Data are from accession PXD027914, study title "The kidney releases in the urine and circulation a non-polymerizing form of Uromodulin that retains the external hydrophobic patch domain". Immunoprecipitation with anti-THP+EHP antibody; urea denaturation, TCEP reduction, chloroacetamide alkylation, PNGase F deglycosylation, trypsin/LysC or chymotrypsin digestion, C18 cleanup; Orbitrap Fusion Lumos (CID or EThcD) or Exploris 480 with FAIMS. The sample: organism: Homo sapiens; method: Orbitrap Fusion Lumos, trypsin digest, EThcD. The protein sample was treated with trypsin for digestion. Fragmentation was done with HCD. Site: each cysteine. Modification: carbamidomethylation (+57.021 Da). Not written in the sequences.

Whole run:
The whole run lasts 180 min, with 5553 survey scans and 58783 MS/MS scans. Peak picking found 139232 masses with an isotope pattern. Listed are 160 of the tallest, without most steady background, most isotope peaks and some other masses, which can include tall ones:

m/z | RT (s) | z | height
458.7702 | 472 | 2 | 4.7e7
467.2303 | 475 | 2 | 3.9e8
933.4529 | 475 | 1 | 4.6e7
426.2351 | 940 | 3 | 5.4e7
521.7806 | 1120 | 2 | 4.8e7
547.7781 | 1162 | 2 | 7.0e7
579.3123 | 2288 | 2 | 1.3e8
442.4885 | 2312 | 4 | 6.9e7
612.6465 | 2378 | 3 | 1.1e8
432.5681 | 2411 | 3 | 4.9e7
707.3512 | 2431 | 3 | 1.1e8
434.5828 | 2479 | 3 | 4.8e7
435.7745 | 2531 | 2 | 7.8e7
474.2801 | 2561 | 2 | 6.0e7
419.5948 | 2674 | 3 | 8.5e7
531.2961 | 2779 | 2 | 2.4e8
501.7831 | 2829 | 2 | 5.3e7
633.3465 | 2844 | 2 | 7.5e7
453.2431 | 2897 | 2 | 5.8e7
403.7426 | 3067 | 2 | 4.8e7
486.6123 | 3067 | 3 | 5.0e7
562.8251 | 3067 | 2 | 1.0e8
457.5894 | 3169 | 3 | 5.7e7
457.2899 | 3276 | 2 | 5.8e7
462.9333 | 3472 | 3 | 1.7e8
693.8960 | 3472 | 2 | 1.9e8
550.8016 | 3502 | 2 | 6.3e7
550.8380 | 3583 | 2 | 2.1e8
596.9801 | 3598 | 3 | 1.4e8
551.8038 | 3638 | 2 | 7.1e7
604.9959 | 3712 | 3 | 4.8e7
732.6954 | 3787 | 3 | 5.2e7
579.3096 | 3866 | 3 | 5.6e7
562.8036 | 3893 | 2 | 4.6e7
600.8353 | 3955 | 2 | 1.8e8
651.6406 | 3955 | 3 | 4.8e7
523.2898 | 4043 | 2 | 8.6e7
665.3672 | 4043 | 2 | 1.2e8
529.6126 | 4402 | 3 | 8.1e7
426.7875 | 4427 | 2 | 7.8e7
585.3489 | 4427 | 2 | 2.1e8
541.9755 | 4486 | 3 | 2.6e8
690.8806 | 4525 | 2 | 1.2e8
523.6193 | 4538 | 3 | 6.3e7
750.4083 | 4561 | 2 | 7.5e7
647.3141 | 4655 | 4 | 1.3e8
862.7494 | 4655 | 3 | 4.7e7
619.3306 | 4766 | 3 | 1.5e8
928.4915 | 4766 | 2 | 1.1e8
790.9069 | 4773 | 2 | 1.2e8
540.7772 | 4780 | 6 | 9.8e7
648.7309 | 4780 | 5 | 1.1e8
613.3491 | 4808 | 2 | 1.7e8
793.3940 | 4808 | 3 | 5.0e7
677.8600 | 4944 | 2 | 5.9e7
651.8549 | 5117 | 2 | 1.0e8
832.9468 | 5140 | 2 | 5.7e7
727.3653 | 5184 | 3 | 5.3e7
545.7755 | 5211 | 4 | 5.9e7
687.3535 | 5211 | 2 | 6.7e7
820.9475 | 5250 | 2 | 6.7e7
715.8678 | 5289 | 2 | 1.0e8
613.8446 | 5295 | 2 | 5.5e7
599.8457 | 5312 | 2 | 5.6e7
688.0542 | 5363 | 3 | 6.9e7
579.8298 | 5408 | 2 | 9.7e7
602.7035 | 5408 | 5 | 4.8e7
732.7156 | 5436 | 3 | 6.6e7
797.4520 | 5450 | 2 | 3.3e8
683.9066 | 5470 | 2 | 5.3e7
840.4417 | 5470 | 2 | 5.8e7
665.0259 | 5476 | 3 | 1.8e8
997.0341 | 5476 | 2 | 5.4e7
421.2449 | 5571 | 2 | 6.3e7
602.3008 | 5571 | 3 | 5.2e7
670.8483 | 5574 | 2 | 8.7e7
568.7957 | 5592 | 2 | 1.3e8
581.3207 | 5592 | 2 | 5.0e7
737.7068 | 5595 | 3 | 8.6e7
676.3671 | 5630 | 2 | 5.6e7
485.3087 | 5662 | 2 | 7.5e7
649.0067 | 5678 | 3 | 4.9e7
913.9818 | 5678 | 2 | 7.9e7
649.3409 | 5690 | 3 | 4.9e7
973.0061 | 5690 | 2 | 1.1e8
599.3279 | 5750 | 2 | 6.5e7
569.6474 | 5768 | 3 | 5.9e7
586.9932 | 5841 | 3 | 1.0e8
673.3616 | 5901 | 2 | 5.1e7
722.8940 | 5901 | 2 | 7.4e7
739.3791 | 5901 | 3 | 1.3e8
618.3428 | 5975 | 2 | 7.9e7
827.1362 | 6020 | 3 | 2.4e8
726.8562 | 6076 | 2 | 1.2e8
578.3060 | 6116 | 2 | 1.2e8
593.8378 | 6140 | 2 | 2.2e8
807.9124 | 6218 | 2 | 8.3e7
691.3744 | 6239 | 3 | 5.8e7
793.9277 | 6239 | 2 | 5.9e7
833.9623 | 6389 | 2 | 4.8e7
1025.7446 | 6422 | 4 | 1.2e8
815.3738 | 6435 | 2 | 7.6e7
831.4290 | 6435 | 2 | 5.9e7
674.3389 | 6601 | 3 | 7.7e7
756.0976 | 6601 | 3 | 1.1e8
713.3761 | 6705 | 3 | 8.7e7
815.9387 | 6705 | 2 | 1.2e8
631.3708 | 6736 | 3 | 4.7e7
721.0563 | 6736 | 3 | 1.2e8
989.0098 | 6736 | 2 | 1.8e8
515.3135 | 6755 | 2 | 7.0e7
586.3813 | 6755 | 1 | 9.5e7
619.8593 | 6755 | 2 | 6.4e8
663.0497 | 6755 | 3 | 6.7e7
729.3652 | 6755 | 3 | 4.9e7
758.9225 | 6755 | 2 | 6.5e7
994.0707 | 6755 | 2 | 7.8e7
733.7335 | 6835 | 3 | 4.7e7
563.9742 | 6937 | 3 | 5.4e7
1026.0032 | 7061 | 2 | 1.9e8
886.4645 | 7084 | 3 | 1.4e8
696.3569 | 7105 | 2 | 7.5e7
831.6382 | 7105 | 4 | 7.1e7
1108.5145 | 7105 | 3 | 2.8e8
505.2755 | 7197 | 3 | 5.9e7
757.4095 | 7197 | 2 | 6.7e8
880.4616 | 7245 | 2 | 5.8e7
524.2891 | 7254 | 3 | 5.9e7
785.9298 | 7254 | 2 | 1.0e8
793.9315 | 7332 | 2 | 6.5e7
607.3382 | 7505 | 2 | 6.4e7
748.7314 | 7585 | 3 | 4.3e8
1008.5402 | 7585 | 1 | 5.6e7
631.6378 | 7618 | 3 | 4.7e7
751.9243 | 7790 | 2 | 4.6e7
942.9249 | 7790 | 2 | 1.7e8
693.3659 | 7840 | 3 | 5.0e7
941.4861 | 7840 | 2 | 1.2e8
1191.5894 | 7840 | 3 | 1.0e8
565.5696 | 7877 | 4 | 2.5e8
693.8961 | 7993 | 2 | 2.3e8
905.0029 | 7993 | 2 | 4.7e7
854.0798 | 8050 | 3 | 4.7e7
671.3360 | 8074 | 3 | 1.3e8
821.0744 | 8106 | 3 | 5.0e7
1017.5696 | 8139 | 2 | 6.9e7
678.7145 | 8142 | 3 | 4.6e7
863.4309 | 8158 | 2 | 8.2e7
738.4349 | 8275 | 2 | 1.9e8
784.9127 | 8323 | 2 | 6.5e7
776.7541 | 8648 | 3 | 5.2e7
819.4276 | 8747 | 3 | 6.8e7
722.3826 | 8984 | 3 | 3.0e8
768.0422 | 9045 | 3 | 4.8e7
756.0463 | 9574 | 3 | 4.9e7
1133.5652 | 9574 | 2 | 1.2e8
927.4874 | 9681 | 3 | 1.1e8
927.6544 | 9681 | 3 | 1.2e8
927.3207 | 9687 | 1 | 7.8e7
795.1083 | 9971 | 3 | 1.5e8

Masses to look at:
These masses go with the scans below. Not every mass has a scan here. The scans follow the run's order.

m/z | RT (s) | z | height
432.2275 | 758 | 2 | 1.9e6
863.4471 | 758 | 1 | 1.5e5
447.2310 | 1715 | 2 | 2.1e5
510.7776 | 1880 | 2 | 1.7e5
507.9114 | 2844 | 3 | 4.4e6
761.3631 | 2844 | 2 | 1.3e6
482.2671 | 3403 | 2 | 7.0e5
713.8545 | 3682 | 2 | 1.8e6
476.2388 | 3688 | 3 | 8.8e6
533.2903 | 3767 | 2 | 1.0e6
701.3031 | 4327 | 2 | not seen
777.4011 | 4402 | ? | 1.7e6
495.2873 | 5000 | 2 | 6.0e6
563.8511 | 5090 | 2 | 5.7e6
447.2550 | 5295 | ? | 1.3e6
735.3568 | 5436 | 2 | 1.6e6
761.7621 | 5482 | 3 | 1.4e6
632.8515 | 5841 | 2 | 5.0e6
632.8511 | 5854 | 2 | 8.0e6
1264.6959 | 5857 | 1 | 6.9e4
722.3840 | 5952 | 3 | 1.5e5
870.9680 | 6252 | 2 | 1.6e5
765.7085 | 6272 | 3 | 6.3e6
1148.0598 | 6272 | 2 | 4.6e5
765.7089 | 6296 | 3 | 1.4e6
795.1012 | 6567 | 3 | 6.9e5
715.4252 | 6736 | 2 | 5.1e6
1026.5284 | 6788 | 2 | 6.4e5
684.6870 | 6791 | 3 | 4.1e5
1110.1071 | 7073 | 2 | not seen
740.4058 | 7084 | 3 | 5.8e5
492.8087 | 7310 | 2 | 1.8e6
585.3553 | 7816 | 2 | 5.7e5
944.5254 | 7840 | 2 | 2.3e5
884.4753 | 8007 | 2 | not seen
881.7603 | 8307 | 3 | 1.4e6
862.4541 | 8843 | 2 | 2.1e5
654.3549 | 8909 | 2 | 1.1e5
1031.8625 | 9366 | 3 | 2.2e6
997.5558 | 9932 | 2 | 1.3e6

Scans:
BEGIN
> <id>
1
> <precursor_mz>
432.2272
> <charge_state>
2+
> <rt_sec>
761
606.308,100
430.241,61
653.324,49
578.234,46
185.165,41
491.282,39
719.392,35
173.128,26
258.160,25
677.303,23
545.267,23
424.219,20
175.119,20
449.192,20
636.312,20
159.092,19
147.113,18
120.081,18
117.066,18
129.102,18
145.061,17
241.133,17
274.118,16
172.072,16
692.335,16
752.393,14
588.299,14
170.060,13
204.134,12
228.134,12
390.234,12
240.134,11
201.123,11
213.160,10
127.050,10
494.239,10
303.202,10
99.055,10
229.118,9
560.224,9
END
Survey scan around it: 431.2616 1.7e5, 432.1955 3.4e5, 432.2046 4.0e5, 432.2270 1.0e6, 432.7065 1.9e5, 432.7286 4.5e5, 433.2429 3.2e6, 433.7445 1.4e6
Top hit: GSLDTSGVK
Match probability: 98%
Could also be: -
Marked peaks: 117.066 is a2, 127.050 is b2-18, 129.102 is y1-18, 145.061 is b2, 147.113 is y1, 240.134 is b3-18, 303.202 is y3, 390.234 is y4, 491.282 is y5, 588.299 is y6-18, 606.308 is y6, 719.392 is y7

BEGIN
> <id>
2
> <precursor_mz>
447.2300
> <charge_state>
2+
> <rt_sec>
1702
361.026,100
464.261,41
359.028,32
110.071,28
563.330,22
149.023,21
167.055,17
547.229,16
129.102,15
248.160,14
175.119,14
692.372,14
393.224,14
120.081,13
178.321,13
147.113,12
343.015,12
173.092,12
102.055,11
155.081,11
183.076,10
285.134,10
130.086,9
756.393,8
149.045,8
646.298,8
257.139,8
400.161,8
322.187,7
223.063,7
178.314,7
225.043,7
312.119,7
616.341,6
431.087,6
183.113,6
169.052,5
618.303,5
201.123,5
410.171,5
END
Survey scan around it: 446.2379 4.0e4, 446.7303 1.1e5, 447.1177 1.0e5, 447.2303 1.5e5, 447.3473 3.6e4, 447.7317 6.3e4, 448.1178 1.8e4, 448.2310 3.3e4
Top hit: HFDFVTK
Match probability: 99%
Could also be: -
Marked peaks: 110.071 is immonium H, 120.081 is immonium F, 129.102 is y1-18, 130.086 is y1-17, 147.113 is y1, 248.160 is y2, 257.139 is a2, 285.134 is b2, 400.161 is b3, 410.171 is internal FDF, 547.229 is b4, 618.303 is a5, 646.298 is b5, 756.393 is y6

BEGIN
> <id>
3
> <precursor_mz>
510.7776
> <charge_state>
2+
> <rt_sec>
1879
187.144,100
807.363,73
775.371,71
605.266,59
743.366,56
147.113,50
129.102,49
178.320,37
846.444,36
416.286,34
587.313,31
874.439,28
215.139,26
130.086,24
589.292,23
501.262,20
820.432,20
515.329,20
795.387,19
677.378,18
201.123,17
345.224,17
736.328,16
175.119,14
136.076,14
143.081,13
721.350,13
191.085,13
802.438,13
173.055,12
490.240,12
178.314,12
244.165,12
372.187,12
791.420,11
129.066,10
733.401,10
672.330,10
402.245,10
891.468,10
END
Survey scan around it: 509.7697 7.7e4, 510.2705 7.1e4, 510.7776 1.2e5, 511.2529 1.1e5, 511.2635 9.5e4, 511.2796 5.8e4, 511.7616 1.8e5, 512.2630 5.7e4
Top hit: RFADDLGVK
Match probability: 99%
Could also be: -
Marked peaks: 129.102 is y1-18, 130.086 is y1-17, 147.113 is y1, 416.286 is y4, 490.240 is b4, 605.266 is b5, 775.371 is b7, 846.444 is a8, 874.439 is b8

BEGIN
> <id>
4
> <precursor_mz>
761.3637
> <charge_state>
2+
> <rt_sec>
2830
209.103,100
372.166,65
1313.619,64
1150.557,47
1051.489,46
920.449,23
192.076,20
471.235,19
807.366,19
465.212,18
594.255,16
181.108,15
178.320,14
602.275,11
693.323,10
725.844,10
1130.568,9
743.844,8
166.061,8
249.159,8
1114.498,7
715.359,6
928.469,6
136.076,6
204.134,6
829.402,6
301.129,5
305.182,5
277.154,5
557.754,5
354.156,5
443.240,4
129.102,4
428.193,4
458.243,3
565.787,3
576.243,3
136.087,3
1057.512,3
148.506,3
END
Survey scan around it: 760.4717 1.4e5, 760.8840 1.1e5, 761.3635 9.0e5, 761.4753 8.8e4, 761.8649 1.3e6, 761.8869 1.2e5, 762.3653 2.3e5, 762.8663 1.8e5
Top hit: AHYVMLNVECTGK
Match probability: 99%
Could also be: -
Marked peaks: 129.102 is y1-18, 136.076 is immonium Y, 181.108 is a2, 204.134 is y2, 209.103 is b2, 301.129 is internal HY, 305.182 is y3, 354.156 is b3-18, 372.166 is b3, 443.240 is a4, 458.243 is internal VMLN, 465.212 is y4, 471.235 is b4, 576.243 is y5-18, 594.255 is y5, 602.275 is b5, 693.323 is y6, 715.359 is b6, 725.844 is y12^2, 807.366 is y7, 829.402 is b7, 920.449 is y8, 928.469 is b8, 1051.489 is y9, 1057.512 is b9, 1150.557 is y10, 1313.619 is y11

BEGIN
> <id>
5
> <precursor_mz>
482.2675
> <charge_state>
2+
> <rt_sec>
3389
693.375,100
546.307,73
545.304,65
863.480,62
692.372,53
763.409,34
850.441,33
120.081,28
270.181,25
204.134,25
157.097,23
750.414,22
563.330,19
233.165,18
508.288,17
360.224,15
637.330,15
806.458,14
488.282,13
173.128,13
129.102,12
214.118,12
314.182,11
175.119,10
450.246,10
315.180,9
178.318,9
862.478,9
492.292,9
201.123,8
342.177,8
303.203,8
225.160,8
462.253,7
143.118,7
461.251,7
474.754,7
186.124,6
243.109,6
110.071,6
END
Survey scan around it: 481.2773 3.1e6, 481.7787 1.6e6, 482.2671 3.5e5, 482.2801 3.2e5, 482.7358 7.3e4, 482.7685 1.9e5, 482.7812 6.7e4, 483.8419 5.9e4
Top hit: LSAELFQR
Match probability: 99%
Could also be: -
Marked peaks: 120.081 is immonium F, 173.128 is a2, 175.119 is y1, 201.123 is b2, 450.246 is y3, 546.307 is y4-17, 563.330 is y4, 692.372 is y5, 763.409 is y6, 850.441 is y7
Probably mixed in: VGLFGGAGVGK/2 at m/z 481.28, with 157.097 is b2, 204.134 is y2, 270.181 is b3, 303.203 is y3, 360.224 is y4, 488.282 is y6, 545.304 is y7, 862.478 is y10

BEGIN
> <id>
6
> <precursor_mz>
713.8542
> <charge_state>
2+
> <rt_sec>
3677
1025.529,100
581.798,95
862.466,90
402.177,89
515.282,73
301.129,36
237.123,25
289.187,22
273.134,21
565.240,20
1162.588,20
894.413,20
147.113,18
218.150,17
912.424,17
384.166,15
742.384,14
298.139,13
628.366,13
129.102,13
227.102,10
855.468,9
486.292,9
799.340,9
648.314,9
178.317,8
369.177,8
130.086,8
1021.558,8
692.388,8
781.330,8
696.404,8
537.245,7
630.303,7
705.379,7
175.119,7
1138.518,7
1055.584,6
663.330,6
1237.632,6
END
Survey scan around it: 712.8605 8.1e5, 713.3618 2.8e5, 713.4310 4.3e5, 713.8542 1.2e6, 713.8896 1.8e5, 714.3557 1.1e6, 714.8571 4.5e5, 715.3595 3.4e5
Top hit: TYHYFSLPEAAK
Match probability: 99%
Could also be: -
Marked peaks: 129.102 is y1-18, 130.086 is y1-17, 147.113 is y1, 218.150 is y2, 227.102 is internal PE, 237.123 is a2, 273.134 is internal YH-28, 289.187 is y3, 298.139 is internal PEA, 301.129 is internal YH, 369.177 is internal PEAA, 384.166 is b3-18, 402.177 is b3, 515.282 is y5, 537.245 is a4, 565.240 is b4, 581.798 is y10^2, 628.366 is y6, 663.330 is y11^2, 781.330 is b6-18, 799.340 is b6, 862.466 is y8, 894.413 is b7-18, 912.424 is b7, 1025.529 is y9, 1138.518 is b9, 1162.588 is y10

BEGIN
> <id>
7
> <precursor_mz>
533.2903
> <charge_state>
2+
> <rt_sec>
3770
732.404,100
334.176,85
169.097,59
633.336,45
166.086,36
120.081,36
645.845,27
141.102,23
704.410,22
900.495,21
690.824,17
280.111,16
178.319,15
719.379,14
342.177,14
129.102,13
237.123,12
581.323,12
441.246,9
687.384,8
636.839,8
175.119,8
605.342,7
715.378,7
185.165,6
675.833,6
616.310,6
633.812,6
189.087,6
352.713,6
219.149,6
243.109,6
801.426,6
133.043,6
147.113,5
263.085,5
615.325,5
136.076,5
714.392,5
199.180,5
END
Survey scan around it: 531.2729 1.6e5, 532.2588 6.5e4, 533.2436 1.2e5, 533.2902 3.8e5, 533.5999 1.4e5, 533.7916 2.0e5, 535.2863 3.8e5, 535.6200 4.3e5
Top hit: KYNGAVVPAF
Match probability: 90%
Could also be: -
Marked peaks: 120.081 is immonium F, 136.076 is immonium Y, 141.102 is internal PA-28, 166.086 is y1, 169.097 is internal PA, 237.123 is y2, 243.109 is internal NGA, 334.176 is y3, 342.177 is internal NGAV, 605.342 is a6, 615.325 is b6-18, 616.310 is b6-17, 633.336 is b6, 704.410 is a7, 714.392 is b7-18, 715.378 is b7-17, 732.404 is b7, 900.495 is b9

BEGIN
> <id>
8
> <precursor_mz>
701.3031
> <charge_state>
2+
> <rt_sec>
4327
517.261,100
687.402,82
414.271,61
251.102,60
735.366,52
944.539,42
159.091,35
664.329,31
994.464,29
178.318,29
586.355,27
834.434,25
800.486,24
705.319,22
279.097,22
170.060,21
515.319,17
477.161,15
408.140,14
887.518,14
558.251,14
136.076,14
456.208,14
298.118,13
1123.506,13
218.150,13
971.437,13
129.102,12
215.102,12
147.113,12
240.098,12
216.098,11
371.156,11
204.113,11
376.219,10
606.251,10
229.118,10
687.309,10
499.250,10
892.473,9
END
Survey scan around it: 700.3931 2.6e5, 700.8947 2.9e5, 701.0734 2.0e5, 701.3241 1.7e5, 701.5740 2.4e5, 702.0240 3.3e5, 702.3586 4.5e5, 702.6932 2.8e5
Top hit: DYECVAFPGTDK
Match probability: 99%
Could also be: -
Marked peaks: 129.102 is y1-18, 136.076 is immonium Y, 147.113 is y1, 251.102 is a2, 279.097 is b2, 371.156 is internal PGTD, 408.140 is b3, 499.250 is y5-18, 517.261 is y5, 664.329 is y6, 735.366 is y7, 834.434 is y8, 994.464 is y9, 1123.506 is y10

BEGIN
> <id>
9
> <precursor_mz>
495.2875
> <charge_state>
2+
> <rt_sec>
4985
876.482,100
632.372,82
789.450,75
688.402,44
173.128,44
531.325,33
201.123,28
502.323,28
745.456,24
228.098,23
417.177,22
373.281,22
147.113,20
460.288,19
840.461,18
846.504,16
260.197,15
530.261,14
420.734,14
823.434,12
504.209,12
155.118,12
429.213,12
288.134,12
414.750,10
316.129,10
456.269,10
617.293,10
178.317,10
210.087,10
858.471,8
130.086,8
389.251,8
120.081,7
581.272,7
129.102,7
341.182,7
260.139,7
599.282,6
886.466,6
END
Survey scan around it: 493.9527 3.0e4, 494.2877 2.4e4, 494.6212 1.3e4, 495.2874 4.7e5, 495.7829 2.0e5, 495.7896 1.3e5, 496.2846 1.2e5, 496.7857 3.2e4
Top hit: LSTWELLK
Match probability: 75%
Could also be: LSTWELIK, probability 25%
The I/L forms fit the peaks equally well.
Marked peaks (top candidate): 129.102 is y1-18, 130.086 is y1-17, 147.113 is y1, 173.128 is a2, 201.123 is b2, 260.139 is internal TW-28, 260.197 is y2, 288.134 is internal TW, 316.129 is internal WE, 373.281 is y3, 417.177 is internal TWE, 429.213 is internal WEL, 502.323 is y4, 504.209 is internal STWE, 530.261 is internal TWEL, 599.282 is b5-18, 617.293 is b5, 688.402 is y5, 789.450 is y6, 858.471 is y7-18, 876.482 is y7

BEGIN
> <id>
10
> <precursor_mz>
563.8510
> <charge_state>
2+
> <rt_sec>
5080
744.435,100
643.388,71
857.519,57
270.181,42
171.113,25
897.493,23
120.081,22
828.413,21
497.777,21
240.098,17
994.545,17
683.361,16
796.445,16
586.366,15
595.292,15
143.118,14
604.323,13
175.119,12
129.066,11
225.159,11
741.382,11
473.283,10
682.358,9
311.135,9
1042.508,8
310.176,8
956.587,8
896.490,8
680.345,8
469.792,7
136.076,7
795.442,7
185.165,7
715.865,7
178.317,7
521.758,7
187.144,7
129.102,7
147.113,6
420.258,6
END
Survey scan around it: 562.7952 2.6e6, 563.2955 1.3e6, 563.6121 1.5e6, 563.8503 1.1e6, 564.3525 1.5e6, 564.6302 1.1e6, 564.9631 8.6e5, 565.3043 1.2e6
Top hit: GLVLTGGGALLR
Match probability: 99%
Could also be: -
Marked peaks: 129.066 is internal GA, 143.118 is a2, 171.113 is b2, 175.119 is y1, 270.181 is b3, 420.258 is y9-18^2, 469.792 is y10-18^2, 586.366 is y6, 643.388 is y7, 744.435 is y8, 857.519 is y9, 956.587 is y10

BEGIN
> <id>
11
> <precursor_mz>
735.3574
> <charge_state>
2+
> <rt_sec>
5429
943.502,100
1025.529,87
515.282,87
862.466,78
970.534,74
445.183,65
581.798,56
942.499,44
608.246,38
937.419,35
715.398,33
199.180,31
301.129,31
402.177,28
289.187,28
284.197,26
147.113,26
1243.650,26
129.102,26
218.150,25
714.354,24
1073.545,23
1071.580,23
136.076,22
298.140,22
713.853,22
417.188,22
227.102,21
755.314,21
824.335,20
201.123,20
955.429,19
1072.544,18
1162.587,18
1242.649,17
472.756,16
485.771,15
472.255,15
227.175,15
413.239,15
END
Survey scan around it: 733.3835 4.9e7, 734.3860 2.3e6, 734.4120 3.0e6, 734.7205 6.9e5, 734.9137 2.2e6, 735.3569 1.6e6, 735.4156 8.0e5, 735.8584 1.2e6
Compared with scan 6, the neutral mass is about 43.01 Da heavier. Recurring here: scan 6's y1, y2, y3, y5, y8, y9, y10 and y10^2. Moved by the same mass: that scan's b3 to 445.183, b4 to 608.246, b7 to 955.429.
Top hit: [Carbamyl]-TYHYFSLPEAAK
Match probability: 85%
Could also be: -
Marked peaks: 129.102 is y1-18, 136.076 is immonium Y, 147.113 is y1, 201.123 is y2-17, 218.150 is y2, 227.102 is internal PE, 289.187 is y3, 298.140 is internal PEA, 301.129 is internal YH, 417.188 is a3, 445.183 is b3, 515.282 is y5, 581.798 is y10^2, 608.246 is b4, 715.398 is y7, 755.314 is b5, 824.335 is b6-18, 862.466 is y8, 937.419 is b7-18, 955.429 is b7, 1025.529 is y9, 1162.587 is y10

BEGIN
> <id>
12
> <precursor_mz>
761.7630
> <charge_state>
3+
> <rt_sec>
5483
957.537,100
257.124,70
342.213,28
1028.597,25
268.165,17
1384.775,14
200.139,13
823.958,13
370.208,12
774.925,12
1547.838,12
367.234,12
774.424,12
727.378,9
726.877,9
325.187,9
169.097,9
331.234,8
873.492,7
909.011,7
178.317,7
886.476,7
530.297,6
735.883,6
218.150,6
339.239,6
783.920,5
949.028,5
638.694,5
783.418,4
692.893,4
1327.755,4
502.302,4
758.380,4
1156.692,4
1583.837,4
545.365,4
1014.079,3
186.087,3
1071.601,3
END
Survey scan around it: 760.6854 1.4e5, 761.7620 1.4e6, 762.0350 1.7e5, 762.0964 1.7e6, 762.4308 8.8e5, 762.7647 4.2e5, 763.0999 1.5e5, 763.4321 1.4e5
Top hit: AANIPAVVYGGNKPAESVTILAK
Match probability: 99%
Could also be: -
Marked peaks: 169.097 is internal PA, 186.087 is internal AN, 200.139 is y2-18, 218.150 is y2, 257.124 is b3, 268.165 is internal PAV, 325.187 is internal NIP, 331.234 is y3, 342.213 is a4, 367.234 is internal PAVV, 370.208 is b4, 530.297 is internal PAVVY, 545.365 is y5, 692.893 is y14^2, 774.424 is y15^2, 774.925 is y15^2 13C, 823.958 is y16^2, 873.492 is y17^2, 909.011 is y18^2, 949.028 is y19-17^2, 957.537 is y19^2, 1014.079 is y20^2, 1028.597 is y10, 1156.692 is y11, 1327.755 is y13, 1384.775 is y14, 1547.838 is y15

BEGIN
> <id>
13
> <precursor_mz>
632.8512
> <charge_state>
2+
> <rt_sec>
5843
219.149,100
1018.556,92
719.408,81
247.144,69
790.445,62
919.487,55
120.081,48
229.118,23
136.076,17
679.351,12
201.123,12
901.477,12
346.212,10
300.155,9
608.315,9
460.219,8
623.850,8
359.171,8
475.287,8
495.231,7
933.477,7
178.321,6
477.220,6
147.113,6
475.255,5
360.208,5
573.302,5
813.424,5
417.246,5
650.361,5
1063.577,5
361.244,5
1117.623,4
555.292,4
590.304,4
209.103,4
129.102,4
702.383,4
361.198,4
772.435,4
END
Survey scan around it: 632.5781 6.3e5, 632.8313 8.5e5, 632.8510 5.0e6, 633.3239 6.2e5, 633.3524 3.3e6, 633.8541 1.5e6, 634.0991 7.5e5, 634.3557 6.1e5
Top hit: FVVEAPFNTLK
Match probability: 99%
Could also be: -
Marked peaks: 120.081 is immonium F, 129.102 is y1-18, 147.113 is y1, 201.123 is internal VE-28, 219.149 is a2, 229.118 is internal VE, 247.144 is b2, 300.155 is internal VEA, 346.212 is b3, 359.171 is internal PFN, 360.208 is y6^2, 361.244 is y3, 460.219 is internal PFNT, 475.255 is b4, 475.287 is y4, 573.302 is internal PFNTL, 623.850 is parent-18^2, 702.383 is y6-17, 719.408 is y6, 772.435 is y7-18, 790.445 is y7, 901.477 is y8-18, 919.487 is y8, 1018.556 is y9, 1117.623 is y10

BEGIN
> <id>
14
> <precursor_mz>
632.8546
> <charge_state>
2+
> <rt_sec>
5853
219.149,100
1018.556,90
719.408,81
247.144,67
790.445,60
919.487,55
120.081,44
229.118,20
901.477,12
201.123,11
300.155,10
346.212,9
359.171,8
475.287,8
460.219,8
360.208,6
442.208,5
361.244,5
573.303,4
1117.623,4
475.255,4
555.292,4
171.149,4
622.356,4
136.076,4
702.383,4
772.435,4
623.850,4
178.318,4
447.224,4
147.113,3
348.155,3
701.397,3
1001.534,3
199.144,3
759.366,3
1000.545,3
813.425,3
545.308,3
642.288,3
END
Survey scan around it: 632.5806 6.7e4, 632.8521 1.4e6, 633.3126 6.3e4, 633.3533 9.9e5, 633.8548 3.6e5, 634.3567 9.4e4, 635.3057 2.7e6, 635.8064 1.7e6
Same precursor as scan 13 and at about the same time. Shared peaks include scan 13's y3, y4, y6, y6^2, y7, y8, y9 and y10.
Top hit: FVVEAPFNTLK
Match probability: 90%
Could also be: -
Marked peaks: 120.081 is immonium F, 147.113 is y1, 171.149 is internal VV-28, 199.144 is internal VV, 201.123 is internal VE-28, 219.149 is a2, 229.118 is internal VE, 247.144 is b2, 300.155 is internal VEA, 346.212 is b3, 359.171 is internal PFN, 360.208 is y6^2, 361.244 is y3, 460.219 is internal PFNT, 475.255 is b4, 475.287 is y4, 573.303 is internal PFNTL, 622.356 is y5, 623.850 is parent-18^2, 701.397 is y6-18, 702.383 is y6-17, 719.408 is y6, 772.435 is y7-18, 790.445 is y7, 901.477 is y8-18, 919.487 is y8, 1000.545 is y9-18, 1001.534 is y9-17, 1018.556 is y9, 1117.623 is y10

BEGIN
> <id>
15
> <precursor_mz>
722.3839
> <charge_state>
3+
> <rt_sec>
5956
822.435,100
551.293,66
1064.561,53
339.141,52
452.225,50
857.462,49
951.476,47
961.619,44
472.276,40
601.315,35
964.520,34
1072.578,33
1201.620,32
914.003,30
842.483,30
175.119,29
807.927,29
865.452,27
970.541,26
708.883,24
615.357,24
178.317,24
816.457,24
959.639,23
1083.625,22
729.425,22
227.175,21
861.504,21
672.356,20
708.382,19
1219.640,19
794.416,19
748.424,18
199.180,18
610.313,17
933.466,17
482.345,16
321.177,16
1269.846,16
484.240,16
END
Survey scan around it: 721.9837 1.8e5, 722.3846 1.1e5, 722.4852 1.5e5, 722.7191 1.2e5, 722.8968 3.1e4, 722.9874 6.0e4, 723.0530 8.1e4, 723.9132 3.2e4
Top hit: [Carbamyl]-GTHLVSVGAVHLEPLGAYSSK
Match probability: 75%
Could also be: -
Marked peaks: 321.177 is y3, 339.141 is b3, 452.225 is b4, 484.240 is y4, 551.293 is b5, 601.315 is y11^2, 672.356 is b13^2, 794.416 is b8, 807.927 is y16^2, 822.435 is y8, 857.462 is y17^2, 865.452 is b9, 914.003 is y18^2, 933.466 is y9-18, 951.476 is y9, 964.520 is b10, 1064.561 is y10, 1201.620 is y11

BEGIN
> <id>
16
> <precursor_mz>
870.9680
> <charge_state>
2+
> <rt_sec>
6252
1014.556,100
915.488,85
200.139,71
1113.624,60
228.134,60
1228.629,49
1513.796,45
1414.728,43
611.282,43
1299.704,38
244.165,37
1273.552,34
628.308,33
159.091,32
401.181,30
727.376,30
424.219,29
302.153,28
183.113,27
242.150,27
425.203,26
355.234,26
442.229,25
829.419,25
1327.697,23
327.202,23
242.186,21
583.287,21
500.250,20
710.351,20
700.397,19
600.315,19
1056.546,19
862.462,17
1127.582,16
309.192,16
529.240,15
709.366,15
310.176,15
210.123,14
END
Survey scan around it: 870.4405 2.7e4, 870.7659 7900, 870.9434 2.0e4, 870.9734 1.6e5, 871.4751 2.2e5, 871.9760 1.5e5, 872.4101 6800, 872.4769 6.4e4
Top hit: QVVDWVVSQGNTALKP
Match probability: 99%
Could also be: -
Marked peaks: 159.091 is immonium W, 200.139 is a2, 210.123 is b2-18, 228.134 is b2, 242.186 is internal LK, 244.165 is y2, 309.192 is b3-18, 310.176 is b3-17, 327.202 is b3, 401.181 is internal VDW, 424.219 is b4-18, 425.203 is b4-17, 442.229 is b4, 500.250 is internal VVDW, 600.315 is a5, 611.282 is b5-17, 628.308 is b5, 700.397 is y7, 709.366 is b6-18, 710.351 is b6-17, 727.376 is b6, 915.488 is y9, 1014.556 is y10, 1113.624 is y11, 1299.704 is y12, 1414.728 is y13, 1513.796 is y14
Probably mixed in: GLMLVTALNPHIGYDK/2 at m/z 871.47, with 302.153 is b3, 829.419 is y7, 1056.546 is y9, 1127.582 is y10, 1228.629 is y11, 1327.697 is y12

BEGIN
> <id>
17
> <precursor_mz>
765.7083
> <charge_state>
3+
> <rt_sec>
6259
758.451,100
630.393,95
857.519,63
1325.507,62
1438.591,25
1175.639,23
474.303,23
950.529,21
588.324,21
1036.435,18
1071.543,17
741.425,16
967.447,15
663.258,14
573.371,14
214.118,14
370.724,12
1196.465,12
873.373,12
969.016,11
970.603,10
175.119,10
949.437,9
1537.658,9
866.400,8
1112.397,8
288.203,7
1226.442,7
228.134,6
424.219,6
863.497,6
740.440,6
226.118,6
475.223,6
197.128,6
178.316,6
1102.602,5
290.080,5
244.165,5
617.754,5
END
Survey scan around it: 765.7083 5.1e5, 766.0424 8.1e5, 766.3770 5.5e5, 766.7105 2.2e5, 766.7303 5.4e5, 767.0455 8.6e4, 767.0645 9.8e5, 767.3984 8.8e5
Top hit: VNYTEHEYCEIVQGVSVLR
Match probability: 99%
Could also be: -
Marked peaks: 175.119 is y1, 214.118 is b2, 228.134 is internal VQ, 288.203 is y2, 290.080 is internal CE, 370.724 is y7-18^2, 474.303 is y4, 573.371 is y5, 630.393 is y6, 663.258 is b10^2, 740.440 is y7-18, 741.425 is y7-17, 758.451 is y7, 857.519 is y8, 873.373 is b7, 970.603 is y9, 1036.435 is b8, 1196.465 is b9, 1325.507 is b10, 1438.591 is b11, 1537.658 is b12

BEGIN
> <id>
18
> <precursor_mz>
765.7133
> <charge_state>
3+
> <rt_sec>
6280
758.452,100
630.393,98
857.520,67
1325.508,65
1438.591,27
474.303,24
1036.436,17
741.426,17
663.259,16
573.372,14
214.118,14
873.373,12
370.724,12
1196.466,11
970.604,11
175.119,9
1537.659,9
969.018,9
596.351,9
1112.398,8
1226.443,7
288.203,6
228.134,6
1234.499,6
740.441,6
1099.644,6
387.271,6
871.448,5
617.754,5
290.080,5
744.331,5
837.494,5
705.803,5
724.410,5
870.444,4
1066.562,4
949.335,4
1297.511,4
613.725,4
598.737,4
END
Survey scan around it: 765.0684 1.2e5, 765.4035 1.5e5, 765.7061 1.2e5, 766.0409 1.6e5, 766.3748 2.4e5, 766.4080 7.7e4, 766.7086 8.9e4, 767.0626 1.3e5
The same precursor as scan 17 and at about the same time. The peaks in common include scan 17's y1, y2, y4, y5, y6, y7, y8 and y9.
Top hit: VNYTEHEYCEIVQGVSVLR
Match probability: 90%
Could also be: -
Marked peaks: 175.119 is y1, 214.118 is b2, 228.134 is internal VQ, 288.203 is y2, 290.080 is internal CE, 370.724 is y7-18^2, 387.271 is y3, 474.303 is y4, 573.372 is y5, 598.737 is b9^2, 630.393 is y6, 663.259 is b10^2, 740.441 is y7-18, 741.426 is y7-17, 744.331 is b6, 758.452 is y7, 857.520 is y8, 873.373 is b7, 970.604 is y9, 1036.436 is b8, 1099.644 is y10, 1196.466 is b9, 1297.511 is a10, 1325.508 is b10, 1438.591 is b11, 1537.659 is b12

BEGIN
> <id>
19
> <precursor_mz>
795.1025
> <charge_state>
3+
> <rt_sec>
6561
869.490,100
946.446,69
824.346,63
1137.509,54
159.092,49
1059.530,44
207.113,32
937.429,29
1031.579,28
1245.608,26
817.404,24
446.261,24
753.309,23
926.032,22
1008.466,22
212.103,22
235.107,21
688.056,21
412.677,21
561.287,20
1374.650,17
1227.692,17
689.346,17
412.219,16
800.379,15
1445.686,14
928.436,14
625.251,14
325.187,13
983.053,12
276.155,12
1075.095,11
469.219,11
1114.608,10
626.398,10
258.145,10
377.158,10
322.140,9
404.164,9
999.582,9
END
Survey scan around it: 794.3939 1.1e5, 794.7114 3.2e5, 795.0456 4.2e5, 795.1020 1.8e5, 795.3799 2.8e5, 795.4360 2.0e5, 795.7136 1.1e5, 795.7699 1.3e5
Top hit: SFSPNLPSNLVLDKPVSGPLSSK
Match probability: 90%
Could also be: -
Marked peaks: 207.113 is a2, 235.107 is b2, 322.140 is b3, 325.187 is internal PNL, 412.219 is internal SPNL, 688.056 is y20^3, 869.490 is y17^2, 926.032 is y18^2, 983.053 is y19^2, 999.582 is y10, 1031.579 is y20^2, 1075.095 is y21^2, 1114.608 is y11, 1227.692 is y12
Probably mixed in: AHCANAQALAEWLEQQDGIEK/3 at m/z 794.71, with 276.155 is y2, 446.261 is y4, 561.287 is y5, 625.251 is b6, 689.346 is y6, 753.309 is b7, 817.404 is y7, 824.346 is b8, 937.429 is b9, 946.446 is y8, 1008.466 is b10, 1059.530 is y9, 1137.509 is b11, 1245.608 is y10, 1374.650 is y11, 1445.686 is y12

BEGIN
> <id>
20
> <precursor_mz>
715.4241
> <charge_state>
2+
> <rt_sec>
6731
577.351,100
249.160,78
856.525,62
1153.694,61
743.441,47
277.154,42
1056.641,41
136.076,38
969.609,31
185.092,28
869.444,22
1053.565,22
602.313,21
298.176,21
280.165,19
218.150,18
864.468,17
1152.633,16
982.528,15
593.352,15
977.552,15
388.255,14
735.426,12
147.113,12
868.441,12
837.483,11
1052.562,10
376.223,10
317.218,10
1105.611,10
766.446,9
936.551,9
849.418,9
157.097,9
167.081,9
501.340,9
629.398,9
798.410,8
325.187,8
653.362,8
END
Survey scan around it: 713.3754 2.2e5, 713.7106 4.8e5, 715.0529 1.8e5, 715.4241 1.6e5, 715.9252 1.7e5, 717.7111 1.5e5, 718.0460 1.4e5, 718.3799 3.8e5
Top hit: LYPSILNQIAVAK
Match probability: 99%
Could also be: -
Marked peaks: 136.076 is immonium Y, 147.113 is y1, 157.097 is internal PS-28, 167.081 is internal PS-18, 185.092 is internal PS, 218.150 is y2, 249.160 is a2, 277.154 is b2, 280.165 is internal PSI-18, 298.176 is internal PSI, 317.218 is y3, 388.255 is y4, 501.340 is y5, 577.351 is y11^2, 629.398 is y6, 653.362 is internal PSILNQ, 743.441 is y7, 856.525 is y8, 969.609 is y9, 1056.641 is y10, 1153.694 is y11

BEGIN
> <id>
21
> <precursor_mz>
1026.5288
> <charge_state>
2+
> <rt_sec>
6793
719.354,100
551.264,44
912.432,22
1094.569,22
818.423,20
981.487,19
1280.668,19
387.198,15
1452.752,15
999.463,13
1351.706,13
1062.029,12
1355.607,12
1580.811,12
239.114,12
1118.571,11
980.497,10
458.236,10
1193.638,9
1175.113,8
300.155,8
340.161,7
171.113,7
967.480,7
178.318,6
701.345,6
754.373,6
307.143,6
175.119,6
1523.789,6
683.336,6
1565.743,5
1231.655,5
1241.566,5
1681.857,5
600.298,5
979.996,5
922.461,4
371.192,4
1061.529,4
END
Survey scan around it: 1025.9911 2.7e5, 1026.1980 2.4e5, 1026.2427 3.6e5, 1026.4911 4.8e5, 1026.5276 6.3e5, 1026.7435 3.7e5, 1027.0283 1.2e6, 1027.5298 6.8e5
Top hit: AVEATGATASVIYVPAPFCK
Match probability: 99%
Could also be: -
Marked peaks: 171.113 is b2, 300.155 is b3, 307.143 is y2, 371.192 is b4, 551.264 is y4, 600.298 is b7, 683.336 is b8-18, 701.345 is b8, 719.354 is y6, 754.373 is b9-18, 818.423 is y7, 981.487 is y8, 1094.569 is y9, 1193.638 is y10, 1280.668 is y11, 1351.706 is y12, 1452.752 is y13, 1523.789 is y14, 1580.811 is y15, 1681.857 is y16

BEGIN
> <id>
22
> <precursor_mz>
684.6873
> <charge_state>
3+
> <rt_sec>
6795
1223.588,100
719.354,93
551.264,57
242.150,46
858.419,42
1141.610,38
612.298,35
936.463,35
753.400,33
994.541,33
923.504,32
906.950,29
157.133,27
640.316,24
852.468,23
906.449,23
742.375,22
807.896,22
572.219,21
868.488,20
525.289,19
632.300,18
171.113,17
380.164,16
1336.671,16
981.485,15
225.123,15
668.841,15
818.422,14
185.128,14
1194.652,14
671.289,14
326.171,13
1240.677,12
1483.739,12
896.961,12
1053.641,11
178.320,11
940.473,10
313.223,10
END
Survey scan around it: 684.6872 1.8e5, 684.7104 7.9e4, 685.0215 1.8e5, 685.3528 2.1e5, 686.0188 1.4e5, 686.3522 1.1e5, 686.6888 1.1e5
The same neutral mass as scan 21, at another charge and at about the same time. Recurring here: that scan's b2, y4, y6, y7 and y8.
Top hit: AVEATGATASVIYVPAPFCK
Match probability: 90%
Could also be: -
Marked peaks: 171.113 is b2, 551.264 is y4, 719.354 is y6, 753.400 is y14-18^2, 818.422 is y7, 940.473 is b11-18, 981.485 is y8

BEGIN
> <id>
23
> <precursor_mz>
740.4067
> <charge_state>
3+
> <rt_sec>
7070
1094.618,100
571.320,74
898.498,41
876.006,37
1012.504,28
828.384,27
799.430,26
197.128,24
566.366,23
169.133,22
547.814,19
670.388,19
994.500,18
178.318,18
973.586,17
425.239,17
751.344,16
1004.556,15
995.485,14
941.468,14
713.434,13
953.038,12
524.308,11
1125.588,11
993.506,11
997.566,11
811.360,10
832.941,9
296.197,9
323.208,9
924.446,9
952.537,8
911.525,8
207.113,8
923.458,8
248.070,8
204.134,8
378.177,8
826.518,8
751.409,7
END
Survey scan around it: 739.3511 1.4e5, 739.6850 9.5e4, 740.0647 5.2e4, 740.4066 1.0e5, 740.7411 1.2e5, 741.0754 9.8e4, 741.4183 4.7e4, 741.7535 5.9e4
Top hit: QLVGSDNGGLAIPVVEVPAGQAK
Match probability: 90%
Could also be: -
Marked peaks: 169.133 is internal PV-28, 197.128 is internal PV, 296.197 is internal PVV, 323.208 is b3-18, 425.239 is internal PVVE, 524.308 is internal PVVEV, 547.814 is y11^2, 571.320 is y6, 670.388 is y7, 799.430 is y8, 811.360 is b9-17, 828.384 is b9, 898.498 is y9, 923.458 is b10-18, 924.446 is b10-17, 941.468 is b10, 994.500 is b11-18, 995.485 is b11-17, 997.566 is y10, 1012.504 is b11, 1094.618 is y11, 1125.588 is b12

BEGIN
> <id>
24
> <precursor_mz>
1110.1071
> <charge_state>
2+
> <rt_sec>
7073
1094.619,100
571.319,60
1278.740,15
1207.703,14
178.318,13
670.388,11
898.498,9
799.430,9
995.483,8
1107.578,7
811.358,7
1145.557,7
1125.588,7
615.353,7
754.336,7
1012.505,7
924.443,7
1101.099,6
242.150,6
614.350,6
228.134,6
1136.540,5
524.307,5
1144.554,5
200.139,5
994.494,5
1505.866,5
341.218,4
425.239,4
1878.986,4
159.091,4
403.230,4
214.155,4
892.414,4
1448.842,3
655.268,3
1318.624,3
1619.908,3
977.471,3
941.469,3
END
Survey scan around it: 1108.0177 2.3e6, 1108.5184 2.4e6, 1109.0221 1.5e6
Same neutral mass as scan 23, in a different charge state and at about the same time. Shared peaks include that scan's b10, b11, b12, y6, y7, y8, y9 and y11.
Top hit: QLVGSDNGGLAIPVVEVPAGQAK
Match probability: 99%
Could also be: -
Marked peaks: 200.139 is y2-18, 214.155 is a2, 228.134 is internal GGL, 242.150 is b2, 341.218 is b3, 403.230 is y4, 425.239 is internal PVVE, 524.307 is internal PVVEV, 571.319 is y6, 670.388 is y7, 754.336 is b8-17, 799.430 is y8, 811.358 is b9-17, 898.498 is y9, 924.443 is b10-17, 941.469 is b10, 994.494 is b11-18, 995.483 is b11-17, 1012.505 is b11, 1094.619 is y11, 1101.099 is parent-18^2, 1107.578 is b12-18, 1125.588 is b12, 1207.703 is y12, 1278.740 is y13, 1448.842 is y15, 1505.866 is y16, 1619.908 is y17, 1878.986 is y20

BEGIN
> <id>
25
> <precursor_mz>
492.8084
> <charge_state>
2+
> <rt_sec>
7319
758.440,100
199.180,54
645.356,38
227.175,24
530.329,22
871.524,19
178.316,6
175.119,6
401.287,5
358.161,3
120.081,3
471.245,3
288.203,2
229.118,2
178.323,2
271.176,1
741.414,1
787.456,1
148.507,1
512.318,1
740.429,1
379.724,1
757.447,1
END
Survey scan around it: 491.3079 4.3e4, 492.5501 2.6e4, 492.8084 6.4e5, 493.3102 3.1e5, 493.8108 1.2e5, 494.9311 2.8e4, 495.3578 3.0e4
Top hit: ILDIELLR
Match probability: 30%
Could also be: ILDIELIR, probability 30%; IIDIELLR, probability 30%
The I/L forms fit the peaks equally well.
Marked peaks (top candidate): 175.119 is y1, 199.180 is a2, 227.175 is b2, 229.118 is internal LD, 271.176 is y2-17, 288.203 is y2, 358.161 is internal DIE, 379.724 is y6^2, 401.287 is y3, 471.245 is internal LDIE, 512.318 is y4-18, 530.329 is y4, 740.429 is y6-18, 741.414 is y6-17, 758.440 is y6, 871.524 is y7

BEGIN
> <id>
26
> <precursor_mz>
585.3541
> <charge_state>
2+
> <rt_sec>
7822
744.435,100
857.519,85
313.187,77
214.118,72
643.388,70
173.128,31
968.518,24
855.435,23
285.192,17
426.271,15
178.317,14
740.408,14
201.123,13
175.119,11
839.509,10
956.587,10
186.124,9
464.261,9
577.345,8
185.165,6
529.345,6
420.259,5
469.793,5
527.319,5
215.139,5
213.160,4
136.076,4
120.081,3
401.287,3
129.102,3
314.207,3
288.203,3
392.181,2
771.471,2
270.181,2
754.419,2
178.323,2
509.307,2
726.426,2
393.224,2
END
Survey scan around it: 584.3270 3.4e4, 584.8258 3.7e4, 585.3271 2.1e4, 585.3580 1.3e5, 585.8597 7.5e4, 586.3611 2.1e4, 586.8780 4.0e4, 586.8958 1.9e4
Relative to scan 10, this peptide measures about 43.01 Da heavier. Shared peaks include that scan's y1, y7, y8, y9 and y10. Shifted by that mass: scan 10's b2 to 214.118, b3 to 313.187.
Top hit: [Carbamyl]-GLVLTGGGALLR
Match probability: 85%
Could also be: -
Marked peaks: 175.119 is y1, 185.165 is internal LV-28, 186.124 is a2, 213.160 is internal LV, 214.118 is b2, 215.139 is internal LT, 285.192 is a3, 288.203 is y2, 313.187 is b3, 314.207 is internal VLT, 401.287 is y3, 420.259 is y9-18^2, 426.271 is b4, 469.793 is y10-18^2, 509.307 is b5-18, 527.319 is b5, 529.345 is y5, 643.388 is y7, 726.426 is y8-18, 744.435 is y8, 839.509 is y9-18, 857.519 is y9, 956.587 is y10

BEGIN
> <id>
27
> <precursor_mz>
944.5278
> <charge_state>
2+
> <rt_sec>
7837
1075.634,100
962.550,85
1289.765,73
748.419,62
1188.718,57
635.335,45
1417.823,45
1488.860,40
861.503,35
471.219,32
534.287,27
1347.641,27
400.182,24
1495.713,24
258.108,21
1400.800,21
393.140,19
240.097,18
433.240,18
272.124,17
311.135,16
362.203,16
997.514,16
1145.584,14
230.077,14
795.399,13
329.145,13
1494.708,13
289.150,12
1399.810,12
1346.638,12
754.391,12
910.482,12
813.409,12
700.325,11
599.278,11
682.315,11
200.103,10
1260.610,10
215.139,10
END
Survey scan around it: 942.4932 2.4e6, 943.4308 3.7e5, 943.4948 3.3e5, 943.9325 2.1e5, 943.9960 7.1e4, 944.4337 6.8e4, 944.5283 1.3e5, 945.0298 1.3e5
Top hit: AAEQAQTLLTILTTANTK
Match probability: 99%
Could also be: -
Marked peaks: 200.103 is internal QA, 215.139 is internal TL, 240.097 is internal EQ-18, 258.108 is internal EQ, 272.124 is b3, 311.135 is internal AEQ-18, 329.145 is internal AEQ, 362.203 is y3, 400.182 is b4, 433.240 is y4, 471.219 is b5, 534.287 is y5, 599.278 is b6, 635.335 is y6, 682.315 is b7-18, 700.325 is b7, 748.419 is y7, 795.399 is b8-18, 813.409 is b8, 861.503 is y8, 962.550 is y9, 1075.634 is y10, 1188.718 is y11, 1289.765 is y12, 1399.810 is y13-18, 1400.800 is y13-17, 1417.823 is y13, 1488.860 is y14

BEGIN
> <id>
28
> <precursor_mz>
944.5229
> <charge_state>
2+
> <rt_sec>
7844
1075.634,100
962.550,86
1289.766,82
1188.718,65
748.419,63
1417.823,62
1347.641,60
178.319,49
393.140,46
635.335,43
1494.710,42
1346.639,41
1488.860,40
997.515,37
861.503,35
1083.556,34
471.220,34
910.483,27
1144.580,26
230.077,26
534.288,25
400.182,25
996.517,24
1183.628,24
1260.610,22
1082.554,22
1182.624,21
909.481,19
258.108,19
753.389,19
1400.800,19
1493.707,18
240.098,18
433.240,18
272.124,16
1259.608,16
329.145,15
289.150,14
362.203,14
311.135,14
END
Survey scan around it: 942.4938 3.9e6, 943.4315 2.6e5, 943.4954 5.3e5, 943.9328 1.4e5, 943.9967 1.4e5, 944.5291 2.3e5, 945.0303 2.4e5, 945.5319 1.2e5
The same precursor as scan 27 and at about the same time. The peaks in common include that scan's y7, y8, y9, y10, y11, y12, y13 and y14.
Top hit: AAEQAQTLLTILTTANTK
Match probability: 99%
Could also be: -
Marked peaks: 240.098 is internal EQ-18, 258.108 is internal EQ, 272.124 is b3, 311.135 is internal AEQ-18, 329.145 is internal AEQ, 362.203 is y3, 400.182 is b4, 433.240 is y4, 471.220 is b5, 534.288 is y5, 635.335 is y6, 748.419 is y7, 861.503 is y8, 962.550 is y9, 1075.634 is y10, 1188.718 is y11, 1289.766 is y12, 1400.800 is y13-17, 1417.823 is y13, 1488.860 is y14

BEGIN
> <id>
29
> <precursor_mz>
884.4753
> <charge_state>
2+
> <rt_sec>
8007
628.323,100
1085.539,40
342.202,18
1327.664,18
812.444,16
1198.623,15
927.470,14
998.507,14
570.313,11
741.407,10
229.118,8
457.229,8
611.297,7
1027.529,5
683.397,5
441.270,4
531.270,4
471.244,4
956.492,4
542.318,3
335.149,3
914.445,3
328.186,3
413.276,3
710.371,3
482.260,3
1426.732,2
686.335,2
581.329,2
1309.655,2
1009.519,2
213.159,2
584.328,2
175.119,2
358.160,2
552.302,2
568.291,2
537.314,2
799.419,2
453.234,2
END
Top hit: LDLVEISADAIPPVCR
Match probability: 90%
Could also be: -
Marked peaks: 175.119 is y1, 213.159 is internal LV, 229.118 is b2, 328.186 is internal DLV, 335.149 is y2, 342.202 is b3, 413.276 is a4, 441.270 is b4, 457.229 is internal DLVE, 531.270 is y4, 542.318 is a5, 552.302 is b5-18, 570.313 is b5, 611.297 is y5-17, 628.323 is y5, 683.397 is b6, 741.407 is y6, 812.444 is y7, 927.470 is y8, 956.492 is b9, 998.507 is y9, 1009.519 is b10-18, 1027.529 is b10, 1085.539 is y10, 1198.623 is y11, 1309.655 is y12-18, 1327.664 is y12, 1426.732 is y13

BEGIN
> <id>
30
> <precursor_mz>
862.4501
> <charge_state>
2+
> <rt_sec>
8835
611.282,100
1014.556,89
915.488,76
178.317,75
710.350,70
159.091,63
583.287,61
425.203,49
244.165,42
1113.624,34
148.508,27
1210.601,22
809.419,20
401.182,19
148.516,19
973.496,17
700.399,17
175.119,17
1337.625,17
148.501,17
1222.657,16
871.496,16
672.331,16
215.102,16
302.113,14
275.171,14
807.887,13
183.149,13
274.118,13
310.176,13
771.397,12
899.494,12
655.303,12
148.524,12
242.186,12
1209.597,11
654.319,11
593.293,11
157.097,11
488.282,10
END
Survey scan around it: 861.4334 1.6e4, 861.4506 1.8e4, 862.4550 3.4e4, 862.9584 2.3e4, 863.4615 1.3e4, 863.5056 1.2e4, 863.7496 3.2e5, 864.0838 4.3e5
Compared with scan 16, this peptide measures about 17.04 Da lighter. Recurring here: scan 16's y2, y7, y9, y10 and y11. Shifted by that mass: that scan's b3 to 310.176, b4 to 425.203, b5 to 611.282, b6 to 710.350.
Top hit: [Gln->pyro-Glu]-QVVDWVVSQGNTALKP
Match probability: 90%
Could also be: -
Marked peaks: 159.091 is immonium W, 215.102 is internal VD, 242.186 is internal LK, 244.165 is y2, 274.118 is internal DW-28, 302.113 is internal DW, 310.176 is b3, 401.182 is internal VDW, 425.203 is b4, 583.287 is a5, 611.282 is b5, 700.399 is y7, 710.350 is b6, 809.419 is b7, 915.488 is y9, 1014.556 is y10, 1113.624 is y11

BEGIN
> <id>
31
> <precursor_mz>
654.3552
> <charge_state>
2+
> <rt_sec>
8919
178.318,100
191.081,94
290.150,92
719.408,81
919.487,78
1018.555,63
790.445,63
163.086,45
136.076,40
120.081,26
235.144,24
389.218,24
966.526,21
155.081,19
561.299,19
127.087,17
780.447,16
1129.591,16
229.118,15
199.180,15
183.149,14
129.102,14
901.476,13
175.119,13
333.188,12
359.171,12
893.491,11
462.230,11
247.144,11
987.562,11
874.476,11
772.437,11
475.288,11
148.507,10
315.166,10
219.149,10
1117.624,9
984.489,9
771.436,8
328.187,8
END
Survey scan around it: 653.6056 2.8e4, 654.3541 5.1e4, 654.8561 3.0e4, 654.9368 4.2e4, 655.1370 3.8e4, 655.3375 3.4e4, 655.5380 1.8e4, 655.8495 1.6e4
Relative to scan 14, this peptide measures about 43.00 Da heavier. Recurring here: scan 14's y4, y6, y7, y8, y9 and y10. Moved by the same mass: scan 14's b2 to 290.150, b3 to 389.218.
Top hit: [Carbamyl]-FVVEAPFNTLK
Match probability: 90%
Could also be: -
Marked peaks: 120.081 is immonium F, 129.102 is y1-18, 163.086 is a1, 191.081 is b1, 229.118 is internal VE, 290.150 is b2, 328.187 is internal VVE, 359.171 is internal PFN, 389.218 is b3, 475.288 is y4, 719.408 is y6, 772.437 is y7-18, 790.445 is y7, 901.476 is y8-18, 919.487 is y8, 1018.555 is y9, 1117.624 is y10

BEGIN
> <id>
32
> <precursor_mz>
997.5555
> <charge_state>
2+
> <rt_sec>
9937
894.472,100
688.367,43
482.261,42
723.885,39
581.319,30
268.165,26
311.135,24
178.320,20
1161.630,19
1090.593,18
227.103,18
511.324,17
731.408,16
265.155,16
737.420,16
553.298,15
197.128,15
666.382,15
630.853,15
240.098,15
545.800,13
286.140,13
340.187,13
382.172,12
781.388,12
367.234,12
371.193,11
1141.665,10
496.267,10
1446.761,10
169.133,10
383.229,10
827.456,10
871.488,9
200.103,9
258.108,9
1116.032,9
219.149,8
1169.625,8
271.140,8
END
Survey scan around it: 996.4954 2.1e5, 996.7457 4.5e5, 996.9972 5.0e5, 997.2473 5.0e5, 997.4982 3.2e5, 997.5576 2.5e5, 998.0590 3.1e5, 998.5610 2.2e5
Top hit: YGYKPTAIPVAVDALAVFV
Match probability: 99%
Could also be: -
Marked peaks: 169.133 is internal PV-28, 197.128 is internal PV, 265.155 is y2, 268.165 is internal PVA, 286.140 is internal AVD, 367.234 is internal PVAV, 371.193 is internal DALA, 383.229 is internal PTAI, 482.261 is internal PVAVD, 496.267 is b9^2, 545.800 is b10^2, 553.298 is internal PVAVDA, 581.319 is b11^2, 630.853 is b12^2, 688.367 is b13^2, 723.885 is b14^2, 781.388 is b7, 894.472 is b8, 1090.593 is b10, 1161.630 is b11, 1446.761 is b14

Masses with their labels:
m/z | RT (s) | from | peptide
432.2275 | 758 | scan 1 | GSLDTSGVK
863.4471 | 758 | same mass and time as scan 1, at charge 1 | GSLDTSGVK
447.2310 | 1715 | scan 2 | HFDFVTK
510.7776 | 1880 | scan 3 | RFADDLGVK
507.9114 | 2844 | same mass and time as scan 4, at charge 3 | AHYVMLNVECTGK
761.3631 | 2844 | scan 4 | AHYVMLNVECTGK
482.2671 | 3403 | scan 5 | LSAELFQR
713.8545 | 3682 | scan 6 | TYHYFSLPEAAK
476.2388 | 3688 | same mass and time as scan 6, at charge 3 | TYHYFSLPEAAK
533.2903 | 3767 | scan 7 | KYNGAVVPAF
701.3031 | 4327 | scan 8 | DYECVAFPGTDK
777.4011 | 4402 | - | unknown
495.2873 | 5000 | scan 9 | LSTWELLK (I or L uncertain)
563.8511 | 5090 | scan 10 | GLVLTGGGALLR
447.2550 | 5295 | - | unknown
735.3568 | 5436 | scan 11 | [Carbamyl]-TYHYFSLPEAAK
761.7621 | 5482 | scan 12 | AANIPAVVYGGNKPAESVTILAK
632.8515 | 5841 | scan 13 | FVVEAPFNTLK
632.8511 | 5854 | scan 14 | FVVEAPFNTLK
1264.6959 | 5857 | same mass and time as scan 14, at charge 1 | FVVEAPFNTLK
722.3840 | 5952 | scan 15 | [Carbamyl]-GTHLVSVGAVHLEPLGAYSSK (uncertain)
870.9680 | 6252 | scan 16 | QVVDWVVSQGNTALKP
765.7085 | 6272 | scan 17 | VNYTEHEYCEIVQGVSVLR
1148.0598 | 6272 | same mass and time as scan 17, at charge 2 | VNYTEHEYCEIVQGVSVLR
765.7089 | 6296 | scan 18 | VNYTEHEYCEIVQGVSVLR
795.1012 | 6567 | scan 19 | SFSPNLPSNLVLDKPVSGPLSSK
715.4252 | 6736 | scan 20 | LYPSILNQIAVAK
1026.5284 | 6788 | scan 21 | AVEATGATASVIYVPAPFCK
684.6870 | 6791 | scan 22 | AVEATGATASVIYVPAPFCK
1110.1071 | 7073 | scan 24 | QLVGSDNGGLAIPVVEVPAGQAK
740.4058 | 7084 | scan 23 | QLVGSDNGGLAIPVVEVPAGQAK
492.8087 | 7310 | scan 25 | ILDIELLR (I or L uncertain)
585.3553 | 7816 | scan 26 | [Carbamyl]-GLVLTGGGALLR
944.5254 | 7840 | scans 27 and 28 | AAEQAQTLLTILTTANTK
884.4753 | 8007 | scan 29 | LDLVEISADAIPPVCR
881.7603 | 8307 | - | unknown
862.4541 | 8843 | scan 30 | [Gln->pyro-Glu]-QVVDWVVSQGNTALKP
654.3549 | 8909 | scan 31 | [Carbamyl]-FVVEAPFNTLK
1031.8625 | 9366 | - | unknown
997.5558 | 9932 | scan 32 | YGYKPTAIPVAVDALAVFV